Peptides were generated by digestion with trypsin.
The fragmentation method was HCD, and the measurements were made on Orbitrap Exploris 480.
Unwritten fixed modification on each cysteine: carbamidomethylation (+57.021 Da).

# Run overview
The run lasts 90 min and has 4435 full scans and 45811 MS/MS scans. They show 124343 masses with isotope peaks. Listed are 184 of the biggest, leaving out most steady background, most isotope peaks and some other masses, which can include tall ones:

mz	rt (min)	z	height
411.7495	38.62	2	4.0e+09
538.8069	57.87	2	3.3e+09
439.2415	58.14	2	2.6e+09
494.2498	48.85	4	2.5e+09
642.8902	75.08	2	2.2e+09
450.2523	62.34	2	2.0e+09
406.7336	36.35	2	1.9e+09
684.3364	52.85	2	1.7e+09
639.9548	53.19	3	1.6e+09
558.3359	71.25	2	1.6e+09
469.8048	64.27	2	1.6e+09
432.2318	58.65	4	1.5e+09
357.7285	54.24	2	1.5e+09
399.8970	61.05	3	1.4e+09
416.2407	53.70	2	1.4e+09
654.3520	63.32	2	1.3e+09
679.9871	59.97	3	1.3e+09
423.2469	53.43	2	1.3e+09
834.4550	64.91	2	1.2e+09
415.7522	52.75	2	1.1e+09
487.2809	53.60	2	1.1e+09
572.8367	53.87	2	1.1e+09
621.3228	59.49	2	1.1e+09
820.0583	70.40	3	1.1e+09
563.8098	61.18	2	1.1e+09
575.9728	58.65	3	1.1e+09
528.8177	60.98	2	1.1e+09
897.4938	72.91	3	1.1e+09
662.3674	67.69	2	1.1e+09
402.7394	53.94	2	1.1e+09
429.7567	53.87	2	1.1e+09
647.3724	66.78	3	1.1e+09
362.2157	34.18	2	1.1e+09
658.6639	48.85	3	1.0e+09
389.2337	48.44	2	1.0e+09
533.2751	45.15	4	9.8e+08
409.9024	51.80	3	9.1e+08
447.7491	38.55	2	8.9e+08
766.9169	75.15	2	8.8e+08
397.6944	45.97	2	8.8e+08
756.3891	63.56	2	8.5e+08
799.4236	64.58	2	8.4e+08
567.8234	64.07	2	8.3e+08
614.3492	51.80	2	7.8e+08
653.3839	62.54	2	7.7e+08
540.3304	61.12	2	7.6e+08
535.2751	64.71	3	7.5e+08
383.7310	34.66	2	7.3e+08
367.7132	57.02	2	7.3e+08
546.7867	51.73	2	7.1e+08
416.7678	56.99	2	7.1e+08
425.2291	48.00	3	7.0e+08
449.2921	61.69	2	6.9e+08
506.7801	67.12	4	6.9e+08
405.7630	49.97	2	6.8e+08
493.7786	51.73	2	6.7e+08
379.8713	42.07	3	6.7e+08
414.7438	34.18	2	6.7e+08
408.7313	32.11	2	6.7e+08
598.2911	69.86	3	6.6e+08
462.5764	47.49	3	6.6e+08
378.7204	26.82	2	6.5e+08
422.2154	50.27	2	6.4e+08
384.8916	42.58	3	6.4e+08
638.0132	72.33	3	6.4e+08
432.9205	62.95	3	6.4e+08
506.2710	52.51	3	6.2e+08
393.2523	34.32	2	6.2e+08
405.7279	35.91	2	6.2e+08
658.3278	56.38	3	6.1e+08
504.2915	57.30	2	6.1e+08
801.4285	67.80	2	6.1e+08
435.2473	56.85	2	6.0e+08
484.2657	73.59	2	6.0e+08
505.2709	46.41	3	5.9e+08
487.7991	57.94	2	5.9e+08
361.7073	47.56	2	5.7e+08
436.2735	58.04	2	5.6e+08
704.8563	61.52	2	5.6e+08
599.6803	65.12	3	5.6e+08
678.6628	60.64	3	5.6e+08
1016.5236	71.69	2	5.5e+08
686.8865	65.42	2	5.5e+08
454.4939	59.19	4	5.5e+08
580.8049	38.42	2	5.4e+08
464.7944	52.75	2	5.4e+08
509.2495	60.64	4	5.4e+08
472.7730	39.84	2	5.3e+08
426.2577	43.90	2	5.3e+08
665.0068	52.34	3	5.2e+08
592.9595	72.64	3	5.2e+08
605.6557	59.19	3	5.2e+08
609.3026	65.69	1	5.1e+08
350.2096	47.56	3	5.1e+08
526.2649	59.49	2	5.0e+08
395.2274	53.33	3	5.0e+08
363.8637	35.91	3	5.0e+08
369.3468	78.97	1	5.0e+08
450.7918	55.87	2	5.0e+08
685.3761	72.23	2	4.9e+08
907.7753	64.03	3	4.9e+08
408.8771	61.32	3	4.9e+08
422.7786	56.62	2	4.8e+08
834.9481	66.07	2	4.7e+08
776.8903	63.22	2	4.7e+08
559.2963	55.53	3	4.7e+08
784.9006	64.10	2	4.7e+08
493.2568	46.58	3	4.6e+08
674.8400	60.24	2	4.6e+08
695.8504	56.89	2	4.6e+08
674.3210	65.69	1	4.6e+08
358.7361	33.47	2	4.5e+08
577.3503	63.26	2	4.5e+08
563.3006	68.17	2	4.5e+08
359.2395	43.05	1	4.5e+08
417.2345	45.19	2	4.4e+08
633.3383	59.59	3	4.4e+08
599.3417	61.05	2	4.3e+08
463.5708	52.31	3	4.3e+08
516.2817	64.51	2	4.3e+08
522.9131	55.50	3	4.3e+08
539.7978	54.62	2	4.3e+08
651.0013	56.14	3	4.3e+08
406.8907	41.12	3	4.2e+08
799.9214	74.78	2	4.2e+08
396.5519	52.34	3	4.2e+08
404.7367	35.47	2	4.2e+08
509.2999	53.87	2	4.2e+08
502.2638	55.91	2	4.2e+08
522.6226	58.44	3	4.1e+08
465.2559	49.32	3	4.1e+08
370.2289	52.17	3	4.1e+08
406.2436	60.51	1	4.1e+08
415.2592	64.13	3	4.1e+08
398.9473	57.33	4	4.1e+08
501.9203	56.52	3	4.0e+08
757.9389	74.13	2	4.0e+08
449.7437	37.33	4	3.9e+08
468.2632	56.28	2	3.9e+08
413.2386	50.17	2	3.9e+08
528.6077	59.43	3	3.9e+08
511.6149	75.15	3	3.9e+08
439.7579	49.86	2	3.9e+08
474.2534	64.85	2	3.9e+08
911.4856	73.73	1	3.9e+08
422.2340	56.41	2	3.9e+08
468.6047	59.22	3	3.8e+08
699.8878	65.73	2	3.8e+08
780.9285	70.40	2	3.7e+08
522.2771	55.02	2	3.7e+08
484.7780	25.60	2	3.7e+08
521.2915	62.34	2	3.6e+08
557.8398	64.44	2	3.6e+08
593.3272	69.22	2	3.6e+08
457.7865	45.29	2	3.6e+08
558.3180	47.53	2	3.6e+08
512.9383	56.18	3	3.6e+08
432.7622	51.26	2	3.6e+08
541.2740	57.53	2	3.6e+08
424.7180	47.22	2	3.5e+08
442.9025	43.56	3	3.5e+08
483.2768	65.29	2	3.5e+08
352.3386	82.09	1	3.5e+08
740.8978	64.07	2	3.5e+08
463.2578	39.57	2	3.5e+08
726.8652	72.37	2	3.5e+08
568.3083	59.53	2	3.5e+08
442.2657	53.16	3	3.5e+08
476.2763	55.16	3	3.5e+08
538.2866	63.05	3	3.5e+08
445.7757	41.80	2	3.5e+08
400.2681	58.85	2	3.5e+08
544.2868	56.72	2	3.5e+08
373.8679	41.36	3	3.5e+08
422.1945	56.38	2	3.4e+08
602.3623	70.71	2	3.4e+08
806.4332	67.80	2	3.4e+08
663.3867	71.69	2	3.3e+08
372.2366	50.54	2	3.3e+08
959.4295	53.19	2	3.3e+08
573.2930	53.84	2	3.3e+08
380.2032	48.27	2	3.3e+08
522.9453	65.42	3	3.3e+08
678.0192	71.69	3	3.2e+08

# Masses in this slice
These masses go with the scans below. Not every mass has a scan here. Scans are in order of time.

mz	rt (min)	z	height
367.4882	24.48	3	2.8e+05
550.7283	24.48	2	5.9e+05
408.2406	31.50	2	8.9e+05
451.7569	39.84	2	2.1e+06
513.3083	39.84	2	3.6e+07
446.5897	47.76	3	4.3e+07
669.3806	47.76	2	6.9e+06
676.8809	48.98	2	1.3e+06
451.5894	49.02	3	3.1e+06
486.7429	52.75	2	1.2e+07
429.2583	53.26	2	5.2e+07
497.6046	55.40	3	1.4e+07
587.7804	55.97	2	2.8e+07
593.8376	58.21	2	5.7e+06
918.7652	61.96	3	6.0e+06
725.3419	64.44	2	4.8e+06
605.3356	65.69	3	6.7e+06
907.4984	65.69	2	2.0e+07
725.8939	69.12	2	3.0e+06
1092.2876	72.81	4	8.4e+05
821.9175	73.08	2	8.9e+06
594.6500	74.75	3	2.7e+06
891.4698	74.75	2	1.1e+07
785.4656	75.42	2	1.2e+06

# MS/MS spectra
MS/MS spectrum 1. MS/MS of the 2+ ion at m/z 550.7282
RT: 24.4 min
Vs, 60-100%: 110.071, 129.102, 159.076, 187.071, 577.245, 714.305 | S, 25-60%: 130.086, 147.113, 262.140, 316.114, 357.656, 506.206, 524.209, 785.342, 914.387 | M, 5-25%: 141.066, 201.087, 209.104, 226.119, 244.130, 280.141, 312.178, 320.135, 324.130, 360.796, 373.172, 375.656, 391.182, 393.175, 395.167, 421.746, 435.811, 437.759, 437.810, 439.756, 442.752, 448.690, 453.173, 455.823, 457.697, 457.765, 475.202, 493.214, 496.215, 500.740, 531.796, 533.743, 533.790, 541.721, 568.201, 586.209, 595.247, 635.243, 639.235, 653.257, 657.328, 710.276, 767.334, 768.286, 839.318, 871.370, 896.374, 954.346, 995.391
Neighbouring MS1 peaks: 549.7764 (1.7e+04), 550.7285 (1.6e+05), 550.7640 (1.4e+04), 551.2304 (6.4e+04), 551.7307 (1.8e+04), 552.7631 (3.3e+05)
Peptide call: DAEAHADEDK
Match probability: 99%
Interpreted peaks: 110.071 = Imm-H, 129.102 = y1-H2O, 130.086 = y1-NH3, 147.113 = y1, 159.076 = a2, 187.071 = b2, 201.087 = int(AE), 209.104 = int(AH), 244.130 = y2-H2O, 262.140 = y2, 280.141 = int(AHA), 316.114 = b3, 324.130 = int(HAD), 357.656 = y6++, 373.172 = y3-H2O, 391.182 = y3, 393.175 = y7++, 395.167 = int(AHAD), 448.690 = y8-H2O++, 453.173 = int(HADE), 457.697 = y8++, 493.214 = y9++, 496.215 = a5, 506.206 = y4, 524.209 = b5, 541.721 = p-H2O++, 577.245 = y5, 595.247 = b6, 710.276 = b7, 714.305 = y6, 767.334 = y7-H2O, 785.342 = y7, 839.318 = b8, 896.374 = y8-H2O, 914.387 = y8, 954.346 = b9

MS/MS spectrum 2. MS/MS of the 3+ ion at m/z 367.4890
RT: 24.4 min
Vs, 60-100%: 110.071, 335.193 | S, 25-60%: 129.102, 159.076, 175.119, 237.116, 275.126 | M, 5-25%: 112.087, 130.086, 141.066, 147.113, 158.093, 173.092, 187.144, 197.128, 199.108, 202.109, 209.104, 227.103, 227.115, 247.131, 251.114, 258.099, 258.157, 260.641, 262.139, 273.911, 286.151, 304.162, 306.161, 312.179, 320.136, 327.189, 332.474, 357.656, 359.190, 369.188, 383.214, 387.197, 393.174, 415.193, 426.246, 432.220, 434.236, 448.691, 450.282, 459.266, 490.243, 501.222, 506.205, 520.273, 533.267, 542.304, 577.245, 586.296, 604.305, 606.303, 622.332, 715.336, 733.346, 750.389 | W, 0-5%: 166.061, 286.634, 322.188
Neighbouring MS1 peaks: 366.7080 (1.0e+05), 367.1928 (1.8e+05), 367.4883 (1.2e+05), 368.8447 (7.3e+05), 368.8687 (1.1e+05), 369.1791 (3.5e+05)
Same neutral mass as scan 1, in a different charge state and at about the same time. The peaks in common include that scan's y1, y2, y4, y5, y6++ and y7++.
Peptide call: DAEAHADEDK
Match probability: 99%
Interpreted peaks: 110.071 = Imm-H, 129.102 = y1-H2O, 130.086 = y1-NH3, 147.113 = y1, 159.076 = a2, 262.139 = y2, 357.656 = y6++, 393.174 = y7++, 448.691 = y8-H2O++, 506.205 = y4, 577.245 = y5

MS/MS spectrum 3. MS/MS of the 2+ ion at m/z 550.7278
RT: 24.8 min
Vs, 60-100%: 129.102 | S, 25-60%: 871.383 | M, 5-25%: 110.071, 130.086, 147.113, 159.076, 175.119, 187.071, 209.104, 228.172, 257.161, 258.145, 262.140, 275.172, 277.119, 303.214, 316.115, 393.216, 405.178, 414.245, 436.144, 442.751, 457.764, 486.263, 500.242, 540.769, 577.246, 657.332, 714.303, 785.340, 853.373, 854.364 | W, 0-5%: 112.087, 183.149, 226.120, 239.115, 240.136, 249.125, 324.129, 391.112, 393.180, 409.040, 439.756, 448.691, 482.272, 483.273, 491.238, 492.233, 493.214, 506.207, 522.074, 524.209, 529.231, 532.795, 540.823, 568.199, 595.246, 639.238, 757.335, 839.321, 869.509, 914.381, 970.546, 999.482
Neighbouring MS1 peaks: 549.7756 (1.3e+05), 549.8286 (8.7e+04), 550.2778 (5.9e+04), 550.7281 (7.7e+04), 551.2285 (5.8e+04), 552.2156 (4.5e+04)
The same precursor as scan 1 and at about the same time. The peaks in common include scan 1's y2, y4, y5, y6, y7, y7++, y8 and y9++.
Peptide call: DAEAHADEDK
Match probability: 99%
Interpreted peaks: 110.071 = Imm-H, 129.102 = y1-H2O, 130.086 = y1-NH3, 147.113 = y1, 159.076 = a2, 187.071 = b2, 262.140 = y2, 316.115 = b3, 324.129 = int(HAD), 393.180 = y7++, 448.691 = y8-H2O++, 493.214 = y9++, 506.207 = y4, 524.209 = b5, 577.246 = y5, 595.246 = b6, 714.303 = y6, 785.340 = y7, 839.321 = b8, 914.381 = y8

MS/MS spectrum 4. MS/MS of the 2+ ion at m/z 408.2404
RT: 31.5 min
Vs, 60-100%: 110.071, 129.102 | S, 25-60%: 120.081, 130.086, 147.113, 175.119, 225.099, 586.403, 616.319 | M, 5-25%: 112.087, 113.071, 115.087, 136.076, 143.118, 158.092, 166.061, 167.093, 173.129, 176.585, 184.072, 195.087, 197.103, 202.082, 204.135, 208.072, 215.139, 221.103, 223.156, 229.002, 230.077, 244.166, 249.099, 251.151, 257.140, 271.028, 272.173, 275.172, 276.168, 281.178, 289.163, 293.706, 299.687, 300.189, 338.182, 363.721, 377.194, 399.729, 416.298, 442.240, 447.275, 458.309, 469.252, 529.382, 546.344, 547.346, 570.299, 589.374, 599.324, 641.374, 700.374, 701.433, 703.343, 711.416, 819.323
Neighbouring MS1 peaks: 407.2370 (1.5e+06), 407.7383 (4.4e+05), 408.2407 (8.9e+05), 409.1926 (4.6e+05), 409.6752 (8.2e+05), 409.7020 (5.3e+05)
Peptide call: NDGIIRK
Match probability: 98%
Interpreted peaks: 112.087 = Imm-R-NH3, 129.102 = y1-H2O, 130.086 = y1-NH3, 147.113 = y1, 202.082 = a2, 230.077 = b2, 293.706 = y5++, 399.729 = p-NH3++, 416.298 = y3, 529.382 = y4, 586.403 = y5, 701.433 = y6

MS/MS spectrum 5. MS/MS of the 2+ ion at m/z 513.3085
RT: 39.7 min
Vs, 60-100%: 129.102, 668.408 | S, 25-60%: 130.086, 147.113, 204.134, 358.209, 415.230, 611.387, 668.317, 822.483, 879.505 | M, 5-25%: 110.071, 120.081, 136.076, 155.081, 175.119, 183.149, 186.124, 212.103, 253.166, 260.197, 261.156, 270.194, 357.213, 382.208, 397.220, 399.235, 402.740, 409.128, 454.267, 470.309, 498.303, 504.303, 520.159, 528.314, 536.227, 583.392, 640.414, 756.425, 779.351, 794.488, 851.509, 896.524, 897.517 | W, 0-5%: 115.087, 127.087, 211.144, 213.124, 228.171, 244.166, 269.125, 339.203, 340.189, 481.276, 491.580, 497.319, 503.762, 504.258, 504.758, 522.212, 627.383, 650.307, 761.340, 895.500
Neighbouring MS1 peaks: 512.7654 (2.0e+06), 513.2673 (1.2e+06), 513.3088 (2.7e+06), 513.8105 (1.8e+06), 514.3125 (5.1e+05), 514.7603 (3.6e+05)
Peptide call: IREVIGPGGK
Match probability: 99%
Interpreted peaks: 127.087 = int(GP-CO), 129.102 = y1-H2O, 130.086 = y1-NH3, 147.113 = y1, 155.081 = int(GP), 186.124 = y2-H2O, 204.134 = y2, 212.103 = int(GPG), 253.166 = b2-NH3, 261.156 = y3, 269.125 = int(GPGG), 270.194 = b2, 358.209 = y4, 382.208 = b3-NH3, 399.235 = b3, 402.740 = b8-H2O++, 415.230 = y5, 470.309 = a4, 481.276 = b4-NH3, 498.303 = b4, 504.303 = p-H2O++, 528.314 = y6, 583.392 = a5, 611.387 = b5, 627.383 = y7, 640.414 = a6, 668.408 = b6, 756.425 = y8, 794.488 = a8, 822.483 = b8, 851.509 = a9, 879.505 = b9, 895.500 = y9-NH3

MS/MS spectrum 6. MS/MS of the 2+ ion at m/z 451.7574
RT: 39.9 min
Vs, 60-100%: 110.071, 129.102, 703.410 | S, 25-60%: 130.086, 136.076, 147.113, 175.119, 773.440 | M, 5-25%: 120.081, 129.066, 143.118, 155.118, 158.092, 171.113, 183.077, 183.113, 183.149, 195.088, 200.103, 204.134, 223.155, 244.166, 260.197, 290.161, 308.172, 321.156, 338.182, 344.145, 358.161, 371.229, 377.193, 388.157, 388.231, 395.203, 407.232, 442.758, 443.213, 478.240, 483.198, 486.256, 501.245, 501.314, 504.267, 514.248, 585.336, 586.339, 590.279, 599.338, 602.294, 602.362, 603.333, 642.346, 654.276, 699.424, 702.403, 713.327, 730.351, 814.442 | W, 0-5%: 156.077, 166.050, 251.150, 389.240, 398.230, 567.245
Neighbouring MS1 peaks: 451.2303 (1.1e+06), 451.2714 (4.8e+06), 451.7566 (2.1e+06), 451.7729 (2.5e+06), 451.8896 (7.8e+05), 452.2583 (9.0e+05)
Peptide call: AQTTLNVR
Match probability: 95%
Interpreted peaks: 158.092 = y1-NH3, 175.119 = y1, 183.077 = b2-NH3, 200.103 = b2, 388.231 = y3, 407.232 = y7-H2O++, 501.314 = y4, 585.336 = y5-NH3, 602.362 = y5, 703.410 = y6, 814.442 = y7-NH3
Probably mixed in: KVEELVSSEM(ox)GK, 3+, precursor 451.23. Ions: 147.113 = y1, 204.134 = y2, 486.256 = b4, 567.245 = y5, 599.338 = b5, 654.276 = y6

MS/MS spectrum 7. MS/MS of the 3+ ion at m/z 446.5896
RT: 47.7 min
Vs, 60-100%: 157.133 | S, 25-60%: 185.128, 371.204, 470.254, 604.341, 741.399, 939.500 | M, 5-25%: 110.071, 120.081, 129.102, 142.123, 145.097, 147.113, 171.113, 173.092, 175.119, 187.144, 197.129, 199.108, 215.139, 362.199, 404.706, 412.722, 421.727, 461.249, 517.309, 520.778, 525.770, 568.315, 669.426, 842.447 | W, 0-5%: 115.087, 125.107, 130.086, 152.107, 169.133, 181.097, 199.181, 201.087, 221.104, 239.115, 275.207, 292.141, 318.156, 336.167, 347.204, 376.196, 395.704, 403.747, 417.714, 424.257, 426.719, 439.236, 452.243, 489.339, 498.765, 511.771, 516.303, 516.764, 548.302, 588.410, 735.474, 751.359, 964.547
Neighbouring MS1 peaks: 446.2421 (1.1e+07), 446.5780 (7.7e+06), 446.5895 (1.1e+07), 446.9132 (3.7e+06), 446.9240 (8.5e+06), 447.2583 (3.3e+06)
Peptide call: AILTPTHSGLTAR
Match probability: 99%
Interpreted peaks: 110.071 = Imm-H, 145.097 = int(TA-CO), 157.133 = a2, 171.113 = int(GL), 173.092 = int(TA), 175.119 = y1, 181.097 = int(TP-H2O), 185.128 = b2, 187.144 = int(LT-CO), 197.129 = int(LT-H2O), 199.108 = int(TP), 215.139 = int(LT), 221.104 = int(TH-H2O), 239.115 = int(TH), 318.156 = int(PTH-H2O), 336.167 = int(PTH), 347.204 = y3, 362.199 = y7-H2O++, 371.204 = y7++, 412.722 = y8-H2O++, 421.727 = y8++, 461.249 = y9-H2O++, 470.254 = y9++, 511.771 = y10-H2O++, 517.309 = y5, 520.778 = y10++, 568.315 = y11-H2O++, 604.341 = y6, 741.399 = y7, 842.447 = y8, 939.500 = y9

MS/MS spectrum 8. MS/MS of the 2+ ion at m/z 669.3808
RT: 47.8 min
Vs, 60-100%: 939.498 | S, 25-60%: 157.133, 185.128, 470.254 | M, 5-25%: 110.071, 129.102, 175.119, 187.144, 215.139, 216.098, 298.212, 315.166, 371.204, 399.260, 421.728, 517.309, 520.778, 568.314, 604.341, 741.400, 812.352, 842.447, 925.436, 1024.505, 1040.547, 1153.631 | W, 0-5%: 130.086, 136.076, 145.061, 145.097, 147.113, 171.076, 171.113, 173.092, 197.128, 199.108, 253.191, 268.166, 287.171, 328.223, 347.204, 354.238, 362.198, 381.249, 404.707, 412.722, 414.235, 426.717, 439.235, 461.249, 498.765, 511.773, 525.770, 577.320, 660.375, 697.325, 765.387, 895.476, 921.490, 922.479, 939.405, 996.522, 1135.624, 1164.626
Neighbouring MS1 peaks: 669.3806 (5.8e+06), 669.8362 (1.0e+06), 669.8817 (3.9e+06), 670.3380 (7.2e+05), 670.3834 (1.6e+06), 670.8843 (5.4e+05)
Same neutral mass as scan 7, at another charge and at about the same time. Recurring here: scan 7's y6, y7, y7++, y8, y8++, y9, y9++ and y10++.
Peptide call: AILTPTHSGLTAR
Match probability: 99%
Interpreted peaks: 110.071 = Imm-H, 145.061 = int(SG), 145.097 = int(TA-CO), 157.133 = a2, 171.113 = int(GL), 173.092 = int(TA), 175.119 = y1, 185.128 = b2, 187.144 = int(LT-CO), 197.128 = int(LT-H2O), 199.108 = int(TP), 215.139 = int(LT), 298.212 = b3, 328.223 = int(ILT), 347.204 = y3, 362.198 = y7-H2O++, 371.204 = y7++, 381.249 = b4-H2O, 399.260 = b4, 412.722 = y8-H2O++, 421.728 = y8++, 461.249 = y9-H2O++, 470.254 = y9++, 511.773 = y10-H2O++, 517.309 = y5, 520.778 = y10++, 568.314 = y11-H2O++, 577.320 = y11++, 604.341 = y6, 660.375 = p-H2O++, 741.400 = y7, 842.447 = y8, 921.490 = y9-H2O, 922.479 = y9-NH3, 939.498 = y9, 1040.547 = y10, 1135.624 = y11-H2O, 1153.631 = y11

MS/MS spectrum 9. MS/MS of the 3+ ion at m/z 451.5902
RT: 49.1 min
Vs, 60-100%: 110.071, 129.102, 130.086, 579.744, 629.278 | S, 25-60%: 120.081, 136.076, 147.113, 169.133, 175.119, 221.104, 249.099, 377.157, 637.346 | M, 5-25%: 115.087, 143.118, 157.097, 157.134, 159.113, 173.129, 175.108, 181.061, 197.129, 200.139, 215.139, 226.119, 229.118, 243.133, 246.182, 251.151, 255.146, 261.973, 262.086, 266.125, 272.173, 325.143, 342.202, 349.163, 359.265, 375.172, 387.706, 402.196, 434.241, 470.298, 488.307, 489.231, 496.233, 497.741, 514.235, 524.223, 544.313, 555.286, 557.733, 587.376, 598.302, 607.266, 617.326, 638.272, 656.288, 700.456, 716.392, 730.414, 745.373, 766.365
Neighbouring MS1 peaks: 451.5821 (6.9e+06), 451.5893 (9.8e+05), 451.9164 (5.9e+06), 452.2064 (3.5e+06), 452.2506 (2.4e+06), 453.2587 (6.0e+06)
Peptide call: TTVALHIAAEAQK
Match probability: 90%
Interpreted peaks: 110.071 = Imm-H, 129.102 = y1-H2O, 130.086 = y1-NH3, 147.113 = y1, 175.108 = a2, 434.241 = y8++, 617.326 = y6, 730.414 = y7

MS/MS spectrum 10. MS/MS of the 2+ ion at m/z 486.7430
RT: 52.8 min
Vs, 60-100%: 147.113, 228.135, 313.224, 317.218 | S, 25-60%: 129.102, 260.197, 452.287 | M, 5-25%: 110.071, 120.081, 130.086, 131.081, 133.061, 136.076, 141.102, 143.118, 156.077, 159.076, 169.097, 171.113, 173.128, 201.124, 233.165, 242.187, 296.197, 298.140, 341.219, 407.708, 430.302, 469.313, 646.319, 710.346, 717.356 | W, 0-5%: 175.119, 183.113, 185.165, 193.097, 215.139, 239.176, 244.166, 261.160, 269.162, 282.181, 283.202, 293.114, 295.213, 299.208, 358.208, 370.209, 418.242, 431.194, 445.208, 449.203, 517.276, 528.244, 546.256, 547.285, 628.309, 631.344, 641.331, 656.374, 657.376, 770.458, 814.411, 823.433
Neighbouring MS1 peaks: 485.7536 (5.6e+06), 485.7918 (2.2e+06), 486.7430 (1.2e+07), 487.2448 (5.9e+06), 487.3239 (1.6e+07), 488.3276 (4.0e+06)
Peptide call: SAPAEFTLH
Match probability: 95%
Interpreted peaks: 110.071 = Imm-H, 120.081 = Imm-F, 131.081 = a2, 156.077 = y1, 159.076 = b2, 228.135 = a3, 269.162 = y2, 298.140 = int(PAE), 370.209 = y3, 407.708 = y7++, 445.208 = int(PAEF), 449.203 = int(AEFT), 517.276 = y4, 546.256 = int(PAEFT), 628.309 = y5-H2O, 646.319 = y5, 717.356 = y6, 814.411 = y7

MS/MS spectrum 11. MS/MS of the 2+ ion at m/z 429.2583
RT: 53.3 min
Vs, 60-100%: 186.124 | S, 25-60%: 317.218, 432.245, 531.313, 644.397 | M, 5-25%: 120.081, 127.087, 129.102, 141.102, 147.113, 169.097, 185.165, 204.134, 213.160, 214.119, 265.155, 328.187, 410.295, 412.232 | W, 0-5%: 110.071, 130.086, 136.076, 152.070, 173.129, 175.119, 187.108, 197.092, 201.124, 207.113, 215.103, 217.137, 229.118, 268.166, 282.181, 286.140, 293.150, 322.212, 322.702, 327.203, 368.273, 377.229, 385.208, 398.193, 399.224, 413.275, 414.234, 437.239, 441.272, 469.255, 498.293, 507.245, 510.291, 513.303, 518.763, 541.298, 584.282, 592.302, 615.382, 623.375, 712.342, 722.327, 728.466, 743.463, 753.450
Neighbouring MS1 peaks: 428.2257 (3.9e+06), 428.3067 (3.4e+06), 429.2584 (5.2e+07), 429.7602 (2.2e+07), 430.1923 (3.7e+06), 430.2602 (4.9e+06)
Peptide call: NVIVDLGK
Match probability: 99%
Interpreted peaks: 129.102 = y1-H2O, 130.086 = y1-NH3, 147.113 = y1, 185.165 = int(VI-CO), 186.124 = a2, 187.108 = y2-NH3, 197.092 = b2-NH3, 201.124 = int(DL-CO), 204.134 = y2, 213.160 = int(VI), 214.119 = b2, 215.103 = int(VD), 229.118 = int(DL), 286.140 = int(DLG), 317.218 = y3, 322.702 = y6++, 327.203 = b3, 328.187 = int(IVD), 385.208 = int(VDLG), 414.234 = y4-H2O, 432.245 = y4, 441.272 = int(IVDL), 513.303 = y5-H2O, 531.313 = y5, 541.298 = b5, 644.397 = y6, 743.463 = y7

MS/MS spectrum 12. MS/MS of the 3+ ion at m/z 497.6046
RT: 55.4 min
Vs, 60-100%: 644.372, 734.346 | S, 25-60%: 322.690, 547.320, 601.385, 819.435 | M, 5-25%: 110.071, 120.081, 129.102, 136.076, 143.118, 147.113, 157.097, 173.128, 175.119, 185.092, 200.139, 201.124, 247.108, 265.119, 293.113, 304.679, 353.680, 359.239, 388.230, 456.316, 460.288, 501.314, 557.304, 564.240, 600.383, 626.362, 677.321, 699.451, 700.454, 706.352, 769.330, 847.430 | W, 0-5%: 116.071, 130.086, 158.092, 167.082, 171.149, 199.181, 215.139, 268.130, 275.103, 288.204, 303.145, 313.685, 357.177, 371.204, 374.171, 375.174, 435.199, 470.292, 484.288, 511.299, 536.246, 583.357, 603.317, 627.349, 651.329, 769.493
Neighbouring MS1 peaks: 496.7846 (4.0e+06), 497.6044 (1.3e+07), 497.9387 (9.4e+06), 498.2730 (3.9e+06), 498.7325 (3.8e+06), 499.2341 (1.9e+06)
Peptide call: YRDELGIPSTALR
Match probability: 99%
Interpreted peaks: 136.076 = Imm-Y, 157.097 = int(PS-CO), 158.092 = y1-NH3, 167.082 = int(PS-H2O), 175.119 = y1, 185.092 = int(PS), 288.204 = y2, 303.145 = b2-NH3, 313.685 = y6-H2O++, 322.690 = y6++, 357.177 = int(PSTA), 359.239 = y3, 435.199 = b3, 460.288 = y4, 536.246 = a4, 547.320 = y5, 564.240 = b4, 626.362 = y6-H2O, 627.349 = y6-NH3, 644.372 = y6, 677.321 = b5, 706.352 = a6, 734.346 = b6, 819.435 = a7, 847.430 = b7

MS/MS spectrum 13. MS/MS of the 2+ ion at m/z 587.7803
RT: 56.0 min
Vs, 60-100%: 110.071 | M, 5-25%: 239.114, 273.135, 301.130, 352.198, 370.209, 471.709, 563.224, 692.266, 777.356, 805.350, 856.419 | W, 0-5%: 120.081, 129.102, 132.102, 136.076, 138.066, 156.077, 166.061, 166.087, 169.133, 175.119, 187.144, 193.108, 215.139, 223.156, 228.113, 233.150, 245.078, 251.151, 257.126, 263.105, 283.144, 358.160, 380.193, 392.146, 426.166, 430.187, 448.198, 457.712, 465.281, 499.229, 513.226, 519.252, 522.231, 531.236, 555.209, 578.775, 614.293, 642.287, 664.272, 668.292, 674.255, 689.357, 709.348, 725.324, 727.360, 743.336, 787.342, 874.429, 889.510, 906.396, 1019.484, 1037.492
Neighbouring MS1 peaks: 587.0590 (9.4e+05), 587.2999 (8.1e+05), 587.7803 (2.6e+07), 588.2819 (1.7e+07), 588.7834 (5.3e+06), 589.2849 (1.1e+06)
Peptide call: HYFDEIHTI
Match probability: 99%
Interpreted peaks: 110.071 = Imm-H, 120.081 = Imm-F, 132.102 = y1, 136.076 = Imm-Y, 215.139 = y2-H2O, 223.156 = int(IH-CO), 233.150 = y2, 239.114 = int(HT), 245.078 = int(DE), 251.151 = int(IH), 263.105 = int(FD), 273.135 = a2, 301.130 = b2, 352.198 = y3-H2O, 358.160 = int(DEI), 370.209 = y3, 380.193 = int(EIH), 392.146 = int(FDE), 426.166 = int(YFD), 430.187 = b3-H2O, 448.198 = b3, 465.281 = y4-H2O, 471.709 = b7++, 513.226 = b8-H2O++, 519.252 = y8++, 522.231 = b8++, 555.209 = int(YFDE), 563.224 = b4, 578.775 = p-H2O++, 664.272 = a5, 674.255 = b5-H2O, 692.266 = b5, 709.348 = y6-H2O, 727.360 = y6, 777.356 = a6, 787.342 = b6-H2O, 805.350 = b6, 856.419 = y7-H2O, 874.429 = y7, 1019.484 = y8-H2O, 1037.492 = y8

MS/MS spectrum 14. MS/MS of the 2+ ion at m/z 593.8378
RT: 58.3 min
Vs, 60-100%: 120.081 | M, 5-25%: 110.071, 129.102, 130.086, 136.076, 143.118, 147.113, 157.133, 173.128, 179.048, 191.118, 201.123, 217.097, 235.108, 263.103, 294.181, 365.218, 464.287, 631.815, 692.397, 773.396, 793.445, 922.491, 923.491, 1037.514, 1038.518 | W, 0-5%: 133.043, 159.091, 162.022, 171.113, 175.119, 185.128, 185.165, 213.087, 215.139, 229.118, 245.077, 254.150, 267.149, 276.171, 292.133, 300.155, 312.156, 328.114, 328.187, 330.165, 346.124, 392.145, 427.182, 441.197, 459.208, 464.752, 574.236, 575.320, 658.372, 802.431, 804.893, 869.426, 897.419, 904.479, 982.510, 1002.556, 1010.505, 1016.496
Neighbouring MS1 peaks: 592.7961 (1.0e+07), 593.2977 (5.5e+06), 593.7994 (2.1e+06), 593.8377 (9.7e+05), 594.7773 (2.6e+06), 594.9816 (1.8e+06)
Peptide call: ALSLGEGEGIIK
Match probability: 55%
Interpreted peaks: 129.102 = y1-H2O, 130.086 = y1-NH3, 147.113 = y1, 157.133 = a2, 185.128 = b2, 254.150 = b3-H2O, 802.431 = y8, 1002.556 = y10
Probably mixed in: FDETVEVAFK, 2+, precursor 592.79. Ions: 263.103 = b2, 294.181 = y2, 365.218 = y3, 392.145 = b3, 464.287 = y4, 692.397 = y6, 793.445 = y7, 922.491 = y8, 1037.514 = y9

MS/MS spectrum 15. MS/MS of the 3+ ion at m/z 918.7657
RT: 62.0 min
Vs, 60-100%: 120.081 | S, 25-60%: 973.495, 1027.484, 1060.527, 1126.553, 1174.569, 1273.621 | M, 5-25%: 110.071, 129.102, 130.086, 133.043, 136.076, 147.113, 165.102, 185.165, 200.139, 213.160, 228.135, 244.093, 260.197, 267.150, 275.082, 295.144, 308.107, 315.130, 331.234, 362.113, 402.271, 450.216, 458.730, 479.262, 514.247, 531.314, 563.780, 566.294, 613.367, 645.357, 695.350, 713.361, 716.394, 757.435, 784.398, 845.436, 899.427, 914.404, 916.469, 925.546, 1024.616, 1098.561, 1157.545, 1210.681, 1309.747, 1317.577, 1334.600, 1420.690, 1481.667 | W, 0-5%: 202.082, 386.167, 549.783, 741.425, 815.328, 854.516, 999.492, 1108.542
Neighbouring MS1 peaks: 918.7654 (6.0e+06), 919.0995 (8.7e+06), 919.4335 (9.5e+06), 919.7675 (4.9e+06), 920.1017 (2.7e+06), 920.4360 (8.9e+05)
Peptide call: LVEHSFADQVFFCNSGAEANEAAIK
Match probability: 99%
Interpreted peaks: 110.071 = Imm-H, 120.081 = Imm-F, 129.102 = y1-H2O, 130.086 = y1-NH3, 133.043 = Imm-C(cam), 147.113 = y1, 185.165 = a2, 200.139 = int(QV-CO), 202.082 = int(NS), 213.160 = b2, 228.135 = int(QV), 244.093 = int(DQ), 260.197 = y2, 267.150 = int(FF-CO), 275.082 = int(CN), 295.144 = int(FF), 308.107 = int(FC), 315.130 = int(ADQ), 331.234 = y3, 362.113 = int(CNS), 386.167 = int(AEAN), 402.271 = y4, 450.216 = b8++, 479.262 = b4, 514.247 = b9++, 531.314 = y5, 563.780 = b10++, 566.294 = b5, 645.357 = y6, 695.350 = b6-H2O, 713.361 = b6, 716.394 = y7, 784.398 = b7, 845.436 = y8, 899.427 = b8, 916.469 = y9, 973.495 = y10, 999.492 = a9, 1027.484 = b9, 1060.527 = y11, 1098.561 = a10, 1108.542 = b10-H2O, 1126.553 = b10, 1157.545 = y12-NH3, 1174.569 = y12, 1273.621 = b11, 1317.577 = y13-NH3, 1334.600 = y13, 1420.690 = b12, 1481.667 = y14

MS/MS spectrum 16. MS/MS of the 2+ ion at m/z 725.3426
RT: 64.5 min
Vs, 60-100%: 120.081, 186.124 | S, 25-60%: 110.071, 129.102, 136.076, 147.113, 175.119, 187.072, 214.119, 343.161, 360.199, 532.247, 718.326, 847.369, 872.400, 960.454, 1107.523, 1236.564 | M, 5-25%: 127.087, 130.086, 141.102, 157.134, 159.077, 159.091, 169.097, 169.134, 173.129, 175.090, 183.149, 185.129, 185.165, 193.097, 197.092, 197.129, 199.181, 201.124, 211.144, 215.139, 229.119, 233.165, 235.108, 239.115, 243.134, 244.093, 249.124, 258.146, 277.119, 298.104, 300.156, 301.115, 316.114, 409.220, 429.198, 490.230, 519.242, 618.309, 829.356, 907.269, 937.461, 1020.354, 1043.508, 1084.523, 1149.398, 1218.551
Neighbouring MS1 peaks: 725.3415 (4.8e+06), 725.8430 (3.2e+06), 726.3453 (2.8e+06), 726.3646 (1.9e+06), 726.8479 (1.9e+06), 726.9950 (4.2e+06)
Peptide call: NVEFLEWGDANR
Match probability: 99%
Interpreted peaks: 120.081 = Imm-F, 159.077 = int(DA-CO), 159.091 = Imm-W, 175.119 = y1, 186.124 = a2, 187.072 = int(DA), 197.092 = b2-NH3, 201.124 = int(VE-CO), 214.119 = b2, 215.139 = int(LE-CO), 229.119 = int(VE), 243.134 = int(LE), 244.093 = int(GDA), 249.124 = int(EF-CO), 277.119 = int(EF), 301.115 = int(DAN), 343.161 = b3, 360.199 = y3, 490.230 = b4, 519.242 = int(EFLE), 532.247 = y5, 718.326 = y6, 829.356 = y7-H2O, 847.369 = y7, 960.454 = y8, 1107.523 = y9, 1218.551 = y10-H2O, 1236.564 = y10

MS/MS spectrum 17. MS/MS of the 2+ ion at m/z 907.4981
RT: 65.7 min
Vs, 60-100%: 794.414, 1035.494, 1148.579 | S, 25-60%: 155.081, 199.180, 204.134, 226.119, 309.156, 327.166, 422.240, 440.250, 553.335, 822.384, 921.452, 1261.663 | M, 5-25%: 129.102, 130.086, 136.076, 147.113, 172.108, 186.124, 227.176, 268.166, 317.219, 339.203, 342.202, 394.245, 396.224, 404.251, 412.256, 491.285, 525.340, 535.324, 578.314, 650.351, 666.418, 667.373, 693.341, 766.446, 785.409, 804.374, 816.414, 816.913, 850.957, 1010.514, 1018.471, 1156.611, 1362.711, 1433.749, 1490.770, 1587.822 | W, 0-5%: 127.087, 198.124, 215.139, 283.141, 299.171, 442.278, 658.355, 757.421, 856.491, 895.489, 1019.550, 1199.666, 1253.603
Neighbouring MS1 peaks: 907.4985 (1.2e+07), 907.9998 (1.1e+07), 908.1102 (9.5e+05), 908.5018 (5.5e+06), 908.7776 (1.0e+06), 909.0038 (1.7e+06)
Peptide call: ILPGATLINVEDSSSLGK
Match probability: 99%
Interpreted peaks: 127.087 = int(PG-CO), 129.102 = y1-H2O, 130.086 = y1-NH3, 147.113 = y1, 155.081 = int(PG), 186.124 = y2-H2O, 199.180 = a2, 204.134 = y2, 215.139 = int(TL), 226.119 = int(PGA), 227.176 = b2, 268.166 = int(LPG), 317.219 = y3, 327.166 = int(PGAT), 339.203 = int(LPGA), 404.251 = y4, 440.250 = int(PGATL), 491.285 = y5, 525.340 = a6, 535.324 = b6-H2O, 553.335 = b6, 578.314 = y6, 666.418 = b7, 693.341 = y7, 785.409 = y16-H2O++, 794.414 = y16++, 804.374 = y8-H2O, 822.384 = y8, 850.957 = y17++, 921.452 = y9, 1018.471 = y10-NH3, 1035.494 = y10, 1148.579 = y11, 1261.663 = y12, 1362.711 = y13, 1433.749 = y14, 1490.770 = y15, 1587.822 = y16

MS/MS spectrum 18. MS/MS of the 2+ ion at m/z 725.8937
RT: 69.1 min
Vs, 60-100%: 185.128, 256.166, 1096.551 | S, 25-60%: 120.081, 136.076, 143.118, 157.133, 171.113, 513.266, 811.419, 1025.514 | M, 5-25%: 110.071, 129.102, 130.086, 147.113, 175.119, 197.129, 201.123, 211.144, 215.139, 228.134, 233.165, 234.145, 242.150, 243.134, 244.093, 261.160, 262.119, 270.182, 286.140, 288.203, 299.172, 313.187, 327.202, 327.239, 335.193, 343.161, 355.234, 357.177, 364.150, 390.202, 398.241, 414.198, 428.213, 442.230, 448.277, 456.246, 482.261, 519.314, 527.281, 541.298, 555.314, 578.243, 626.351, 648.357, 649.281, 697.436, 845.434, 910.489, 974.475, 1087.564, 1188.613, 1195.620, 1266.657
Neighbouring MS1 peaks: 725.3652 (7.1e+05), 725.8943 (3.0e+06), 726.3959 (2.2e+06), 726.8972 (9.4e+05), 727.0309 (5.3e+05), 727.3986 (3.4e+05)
Peptide call: LAAVADVYEALTSK
Match probability: 99%
Interpreted peaks: 129.102 = y1-H2O, 130.086 = y1-NH3, 136.076 = Imm-Y, 143.118 = int(AV-CO), 147.113 = y1, 157.133 = a2, 171.113 = int(AV), 185.128 = b2, 197.129 = int(LT-H2O), 215.139 = int(LT), 234.145 = y2, 242.150 = int(AAV), 256.166 = b3, 286.140 = int(VAD), 313.187 = int(AAVA), 327.239 = a4, 335.193 = y3, 355.234 = b4, 357.177 = int(AVAD), 364.150 = int(YEA), 448.277 = y4, 513.266 = y9++, 519.314 = y5, 541.298 = b6, 648.357 = y6, 811.419 = y7, 910.489 = y8, 1025.514 = y9, 1096.551 = y10, 1195.620 = y11, 1266.657 = y12
Probably mixed in: FNTIEEAIEDIR, 2+, precursor 725.37. Ions: 175.119 = y1, 262.119 = b2, 288.203 = y2, 845.434 = y7, 974.475 = y8, 1087.564 = y9, 1188.613 = y10

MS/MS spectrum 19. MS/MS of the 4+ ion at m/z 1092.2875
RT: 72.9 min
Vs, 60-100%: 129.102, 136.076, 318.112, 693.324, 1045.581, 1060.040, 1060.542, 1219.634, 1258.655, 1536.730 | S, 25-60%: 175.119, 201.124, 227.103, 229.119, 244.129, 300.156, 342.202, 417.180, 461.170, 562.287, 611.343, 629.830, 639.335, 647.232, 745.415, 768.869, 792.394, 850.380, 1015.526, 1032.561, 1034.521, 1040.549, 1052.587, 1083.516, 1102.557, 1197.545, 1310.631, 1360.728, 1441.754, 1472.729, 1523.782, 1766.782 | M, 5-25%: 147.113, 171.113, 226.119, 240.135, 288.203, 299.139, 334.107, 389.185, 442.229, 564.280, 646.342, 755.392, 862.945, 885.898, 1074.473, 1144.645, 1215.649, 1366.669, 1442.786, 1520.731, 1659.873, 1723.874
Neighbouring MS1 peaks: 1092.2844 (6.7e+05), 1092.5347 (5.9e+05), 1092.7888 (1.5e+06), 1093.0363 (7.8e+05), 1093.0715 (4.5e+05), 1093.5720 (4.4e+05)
Peptide call: EGLAAIEAVGQPFDPNLHEAVLQVDSEDYPESTVVEELQK
Match probability: 60%
Interpreted peaks: 129.102 = y1-H2O, 136.076 = Imm-Y, 147.113 = y1, 300.156 = b3, 442.229 = b5, 629.830 = y11++, 646.342 = y5, 745.415 = y6, 755.392 = b8, 768.869 = y13++, 1015.526 = y9-NH3, 1032.561 = y9, 1258.655 = y11, 1536.730 = y13

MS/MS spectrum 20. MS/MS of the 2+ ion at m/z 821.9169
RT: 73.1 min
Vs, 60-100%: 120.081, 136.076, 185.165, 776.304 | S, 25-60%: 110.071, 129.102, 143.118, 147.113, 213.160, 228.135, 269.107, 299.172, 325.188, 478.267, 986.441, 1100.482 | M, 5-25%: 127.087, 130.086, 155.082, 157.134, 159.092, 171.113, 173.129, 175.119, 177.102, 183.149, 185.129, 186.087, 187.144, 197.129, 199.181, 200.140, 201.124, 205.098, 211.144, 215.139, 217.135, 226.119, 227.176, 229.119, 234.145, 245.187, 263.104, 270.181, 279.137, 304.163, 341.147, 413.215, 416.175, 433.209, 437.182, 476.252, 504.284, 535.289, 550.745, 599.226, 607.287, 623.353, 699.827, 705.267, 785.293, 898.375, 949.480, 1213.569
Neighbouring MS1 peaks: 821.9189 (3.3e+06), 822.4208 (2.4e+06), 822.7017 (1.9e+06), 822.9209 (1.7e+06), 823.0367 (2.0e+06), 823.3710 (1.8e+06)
Peptide call: MHFSSDAPINLNALL
Match probability: 99%
Interpreted peaks: 110.071 = Imm-H, 120.081 = Imm-F, 227.176 = y2-H2O, 245.187 = y2, 269.107 = b2, 299.172 = int(LNA), 325.188 = int(PIN), 413.215 = int(NLNA), 416.175 = b3, 437.182 = b8++, 550.745 = b10++, 607.287 = b11++, 623.353 = int(PINLNA), 699.827 = b13++, 705.267 = b6, 776.304 = b7, 986.441 = b9, 1100.482 = b10, 1213.569 = b11

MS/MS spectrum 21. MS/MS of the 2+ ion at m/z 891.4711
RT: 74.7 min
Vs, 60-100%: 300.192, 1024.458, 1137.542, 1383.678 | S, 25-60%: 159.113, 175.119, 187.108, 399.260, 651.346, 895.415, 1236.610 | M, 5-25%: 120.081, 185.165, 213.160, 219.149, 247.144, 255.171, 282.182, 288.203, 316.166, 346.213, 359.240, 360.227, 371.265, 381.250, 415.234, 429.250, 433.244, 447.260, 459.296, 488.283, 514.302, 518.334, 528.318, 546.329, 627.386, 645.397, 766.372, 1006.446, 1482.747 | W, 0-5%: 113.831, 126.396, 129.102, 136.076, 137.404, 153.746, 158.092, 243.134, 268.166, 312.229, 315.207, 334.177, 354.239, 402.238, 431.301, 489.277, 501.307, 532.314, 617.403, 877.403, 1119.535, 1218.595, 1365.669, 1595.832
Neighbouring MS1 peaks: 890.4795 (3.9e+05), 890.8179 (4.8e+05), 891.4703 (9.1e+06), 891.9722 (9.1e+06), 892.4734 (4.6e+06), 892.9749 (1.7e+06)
Peptide call: SVIVFVLEEDYEAIR
Match probability: 99%
Interpreted peaks: 120.081 = Imm-F, 136.076 = Imm-Y, 158.092 = y1-NH3, 159.113 = a2, 175.119 = y1, 185.165 = int(VI-CO), 187.108 = b2, 213.160 = int(VI), 219.149 = int(VF-CO), 243.134 = int(LE), 247.144 = int(VF), 282.182 = b3-H2O, 288.203 = y2, 300.192 = b3, 312.229 = int(VIV), 346.213 = int(VFV), 359.240 = y3, 360.227 = int(IVF), 371.265 = a4, 381.250 = b4-H2O, 399.260 = b4, 459.296 = int(VIVF), 488.283 = y4, 518.334 = a5, 528.318 = b5-H2O, 546.329 = b5, 617.403 = a6, 627.386 = b6-H2O, 645.397 = b6, 651.346 = y5, 766.372 = y6, 877.403 = y7-H2O, 895.415 = y7, 1006.446 = y8-H2O, 1024.458 = y8, 1119.535 = y9-H2O, 1137.542 = y9, 1218.595 = y10-H2O, 1236.610 = y10, 1365.669 = y11-H2O, 1383.678 = y11, 1482.747 = y12, 1595.832 = y13

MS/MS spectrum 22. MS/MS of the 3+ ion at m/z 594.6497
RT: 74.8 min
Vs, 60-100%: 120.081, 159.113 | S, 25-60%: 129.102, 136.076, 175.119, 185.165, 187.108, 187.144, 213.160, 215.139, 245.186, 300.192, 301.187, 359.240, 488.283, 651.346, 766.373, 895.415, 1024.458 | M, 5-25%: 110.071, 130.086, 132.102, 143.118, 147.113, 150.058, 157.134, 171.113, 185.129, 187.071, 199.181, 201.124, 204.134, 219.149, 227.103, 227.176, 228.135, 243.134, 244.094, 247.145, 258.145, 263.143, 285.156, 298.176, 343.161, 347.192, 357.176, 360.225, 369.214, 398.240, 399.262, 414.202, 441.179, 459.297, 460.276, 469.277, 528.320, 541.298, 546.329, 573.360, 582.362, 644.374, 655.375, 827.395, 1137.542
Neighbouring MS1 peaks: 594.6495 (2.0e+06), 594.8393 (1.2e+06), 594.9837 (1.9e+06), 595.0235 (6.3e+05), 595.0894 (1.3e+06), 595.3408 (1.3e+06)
Same neutral mass as scan 21, in a different charge state and at about the same time. Shared peaks include that scan's y1, y3, y4, y5, y6, y7, y8 and y9.
Peptide call: SVIVFVLEEDYEAIR
Match probability: 99%
Interpreted peaks: 120.081 = Imm-F, 136.076 = Imm-Y, 157.134 = int(AI-CO), 159.113 = a2, 175.119 = y1, 185.129 = int(AI), 185.165 = int(VI-CO), 187.108 = b2, 213.160 = int(VI), 215.139 = int(LE-CO), 219.149 = int(VF-CO), 243.134 = int(LE), 247.145 = int(VF), 300.192 = b3, 359.240 = y3, 360.225 = int(IVF), 399.262 = b4, 459.297 = int(VIVF), 488.283 = y4, 528.320 = b5-H2O, 546.329 = b5, 651.346 = y5, 766.373 = y6, 895.415 = y7, 1024.458 = y8, 1137.542 = y9

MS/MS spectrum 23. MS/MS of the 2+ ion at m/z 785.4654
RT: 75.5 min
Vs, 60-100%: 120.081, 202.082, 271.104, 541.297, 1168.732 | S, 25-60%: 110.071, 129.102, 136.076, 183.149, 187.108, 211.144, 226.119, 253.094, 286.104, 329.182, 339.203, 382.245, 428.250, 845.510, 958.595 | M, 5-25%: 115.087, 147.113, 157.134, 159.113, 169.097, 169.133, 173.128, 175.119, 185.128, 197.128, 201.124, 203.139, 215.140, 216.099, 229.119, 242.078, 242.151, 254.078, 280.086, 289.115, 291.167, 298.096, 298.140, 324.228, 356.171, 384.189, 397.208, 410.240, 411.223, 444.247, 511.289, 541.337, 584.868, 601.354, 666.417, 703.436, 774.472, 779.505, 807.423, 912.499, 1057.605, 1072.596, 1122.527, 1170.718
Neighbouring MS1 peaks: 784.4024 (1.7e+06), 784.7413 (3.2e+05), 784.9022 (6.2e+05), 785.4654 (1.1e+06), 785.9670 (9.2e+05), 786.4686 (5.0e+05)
Peptide call: NSSLPLLAASLLVSGK
Match probability: 99%
Interpreted peaks: 129.102 = y1-H2O, 147.113 = y1, 187.108 = y2-NH3, 202.082 = b2, 271.104 = b3-H2O, 289.115 = b3, 291.167 = y3, 324.228 = int(LPL), 384.189 = b4-H2O, 584.868 = y12++, 703.436 = y7, 774.472 = y8, 845.510 = y9, 958.595 = y10, 1168.732 = y12
Probably mixed in: APEIPADIITFDLEDAVPPAEK, 3+, precursor 784.41. Ions: 169.097 = b2, 298.140 = b3, 411.223 = b4, 444.247 = y4, 541.297 = y5, 807.423 = b8

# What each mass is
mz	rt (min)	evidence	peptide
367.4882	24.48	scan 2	DAEAHADEDK
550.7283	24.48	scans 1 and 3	DAEAHADEDK
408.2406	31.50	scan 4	NDGIIRK
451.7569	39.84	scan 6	AQTTLNVR
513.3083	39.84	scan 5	IREVIGPGGK
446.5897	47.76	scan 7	AILTPTHSGLTAR
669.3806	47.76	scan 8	AILTPTHSGLTAR
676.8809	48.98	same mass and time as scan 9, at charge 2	TTVALHIAAEAQK
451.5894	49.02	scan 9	TTVALHIAAEAQK
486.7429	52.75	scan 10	SAPAEFTLH
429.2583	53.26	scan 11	NVIVDLGK
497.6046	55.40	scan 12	YRDELGIPSTALR
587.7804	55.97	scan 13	HYFDEIHTI
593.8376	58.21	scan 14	ALSLGEGEGIIK (uncertain)
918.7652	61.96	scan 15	LVEHSFADQVFFCNSGAEANEAAIK
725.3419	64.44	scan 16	NVEFLEWGDANR
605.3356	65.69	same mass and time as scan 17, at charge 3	ILPGATLINVEDSSSLGK
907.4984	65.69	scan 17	ILPGATLINVEDSSSLGK
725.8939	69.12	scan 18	LAAVADVYEALTSK
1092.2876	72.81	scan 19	EGLAAIEAVGQPFDPNLHEAVLQVDSEDYPESTVVEELQK (uncertain)
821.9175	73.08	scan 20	MHFSSDAPINLNALL
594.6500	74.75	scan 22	SVIVFVLEEDYEAIR
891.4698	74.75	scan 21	SVIVFVLEEDYEAIR
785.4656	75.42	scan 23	NSSLPLLAASLLVSGK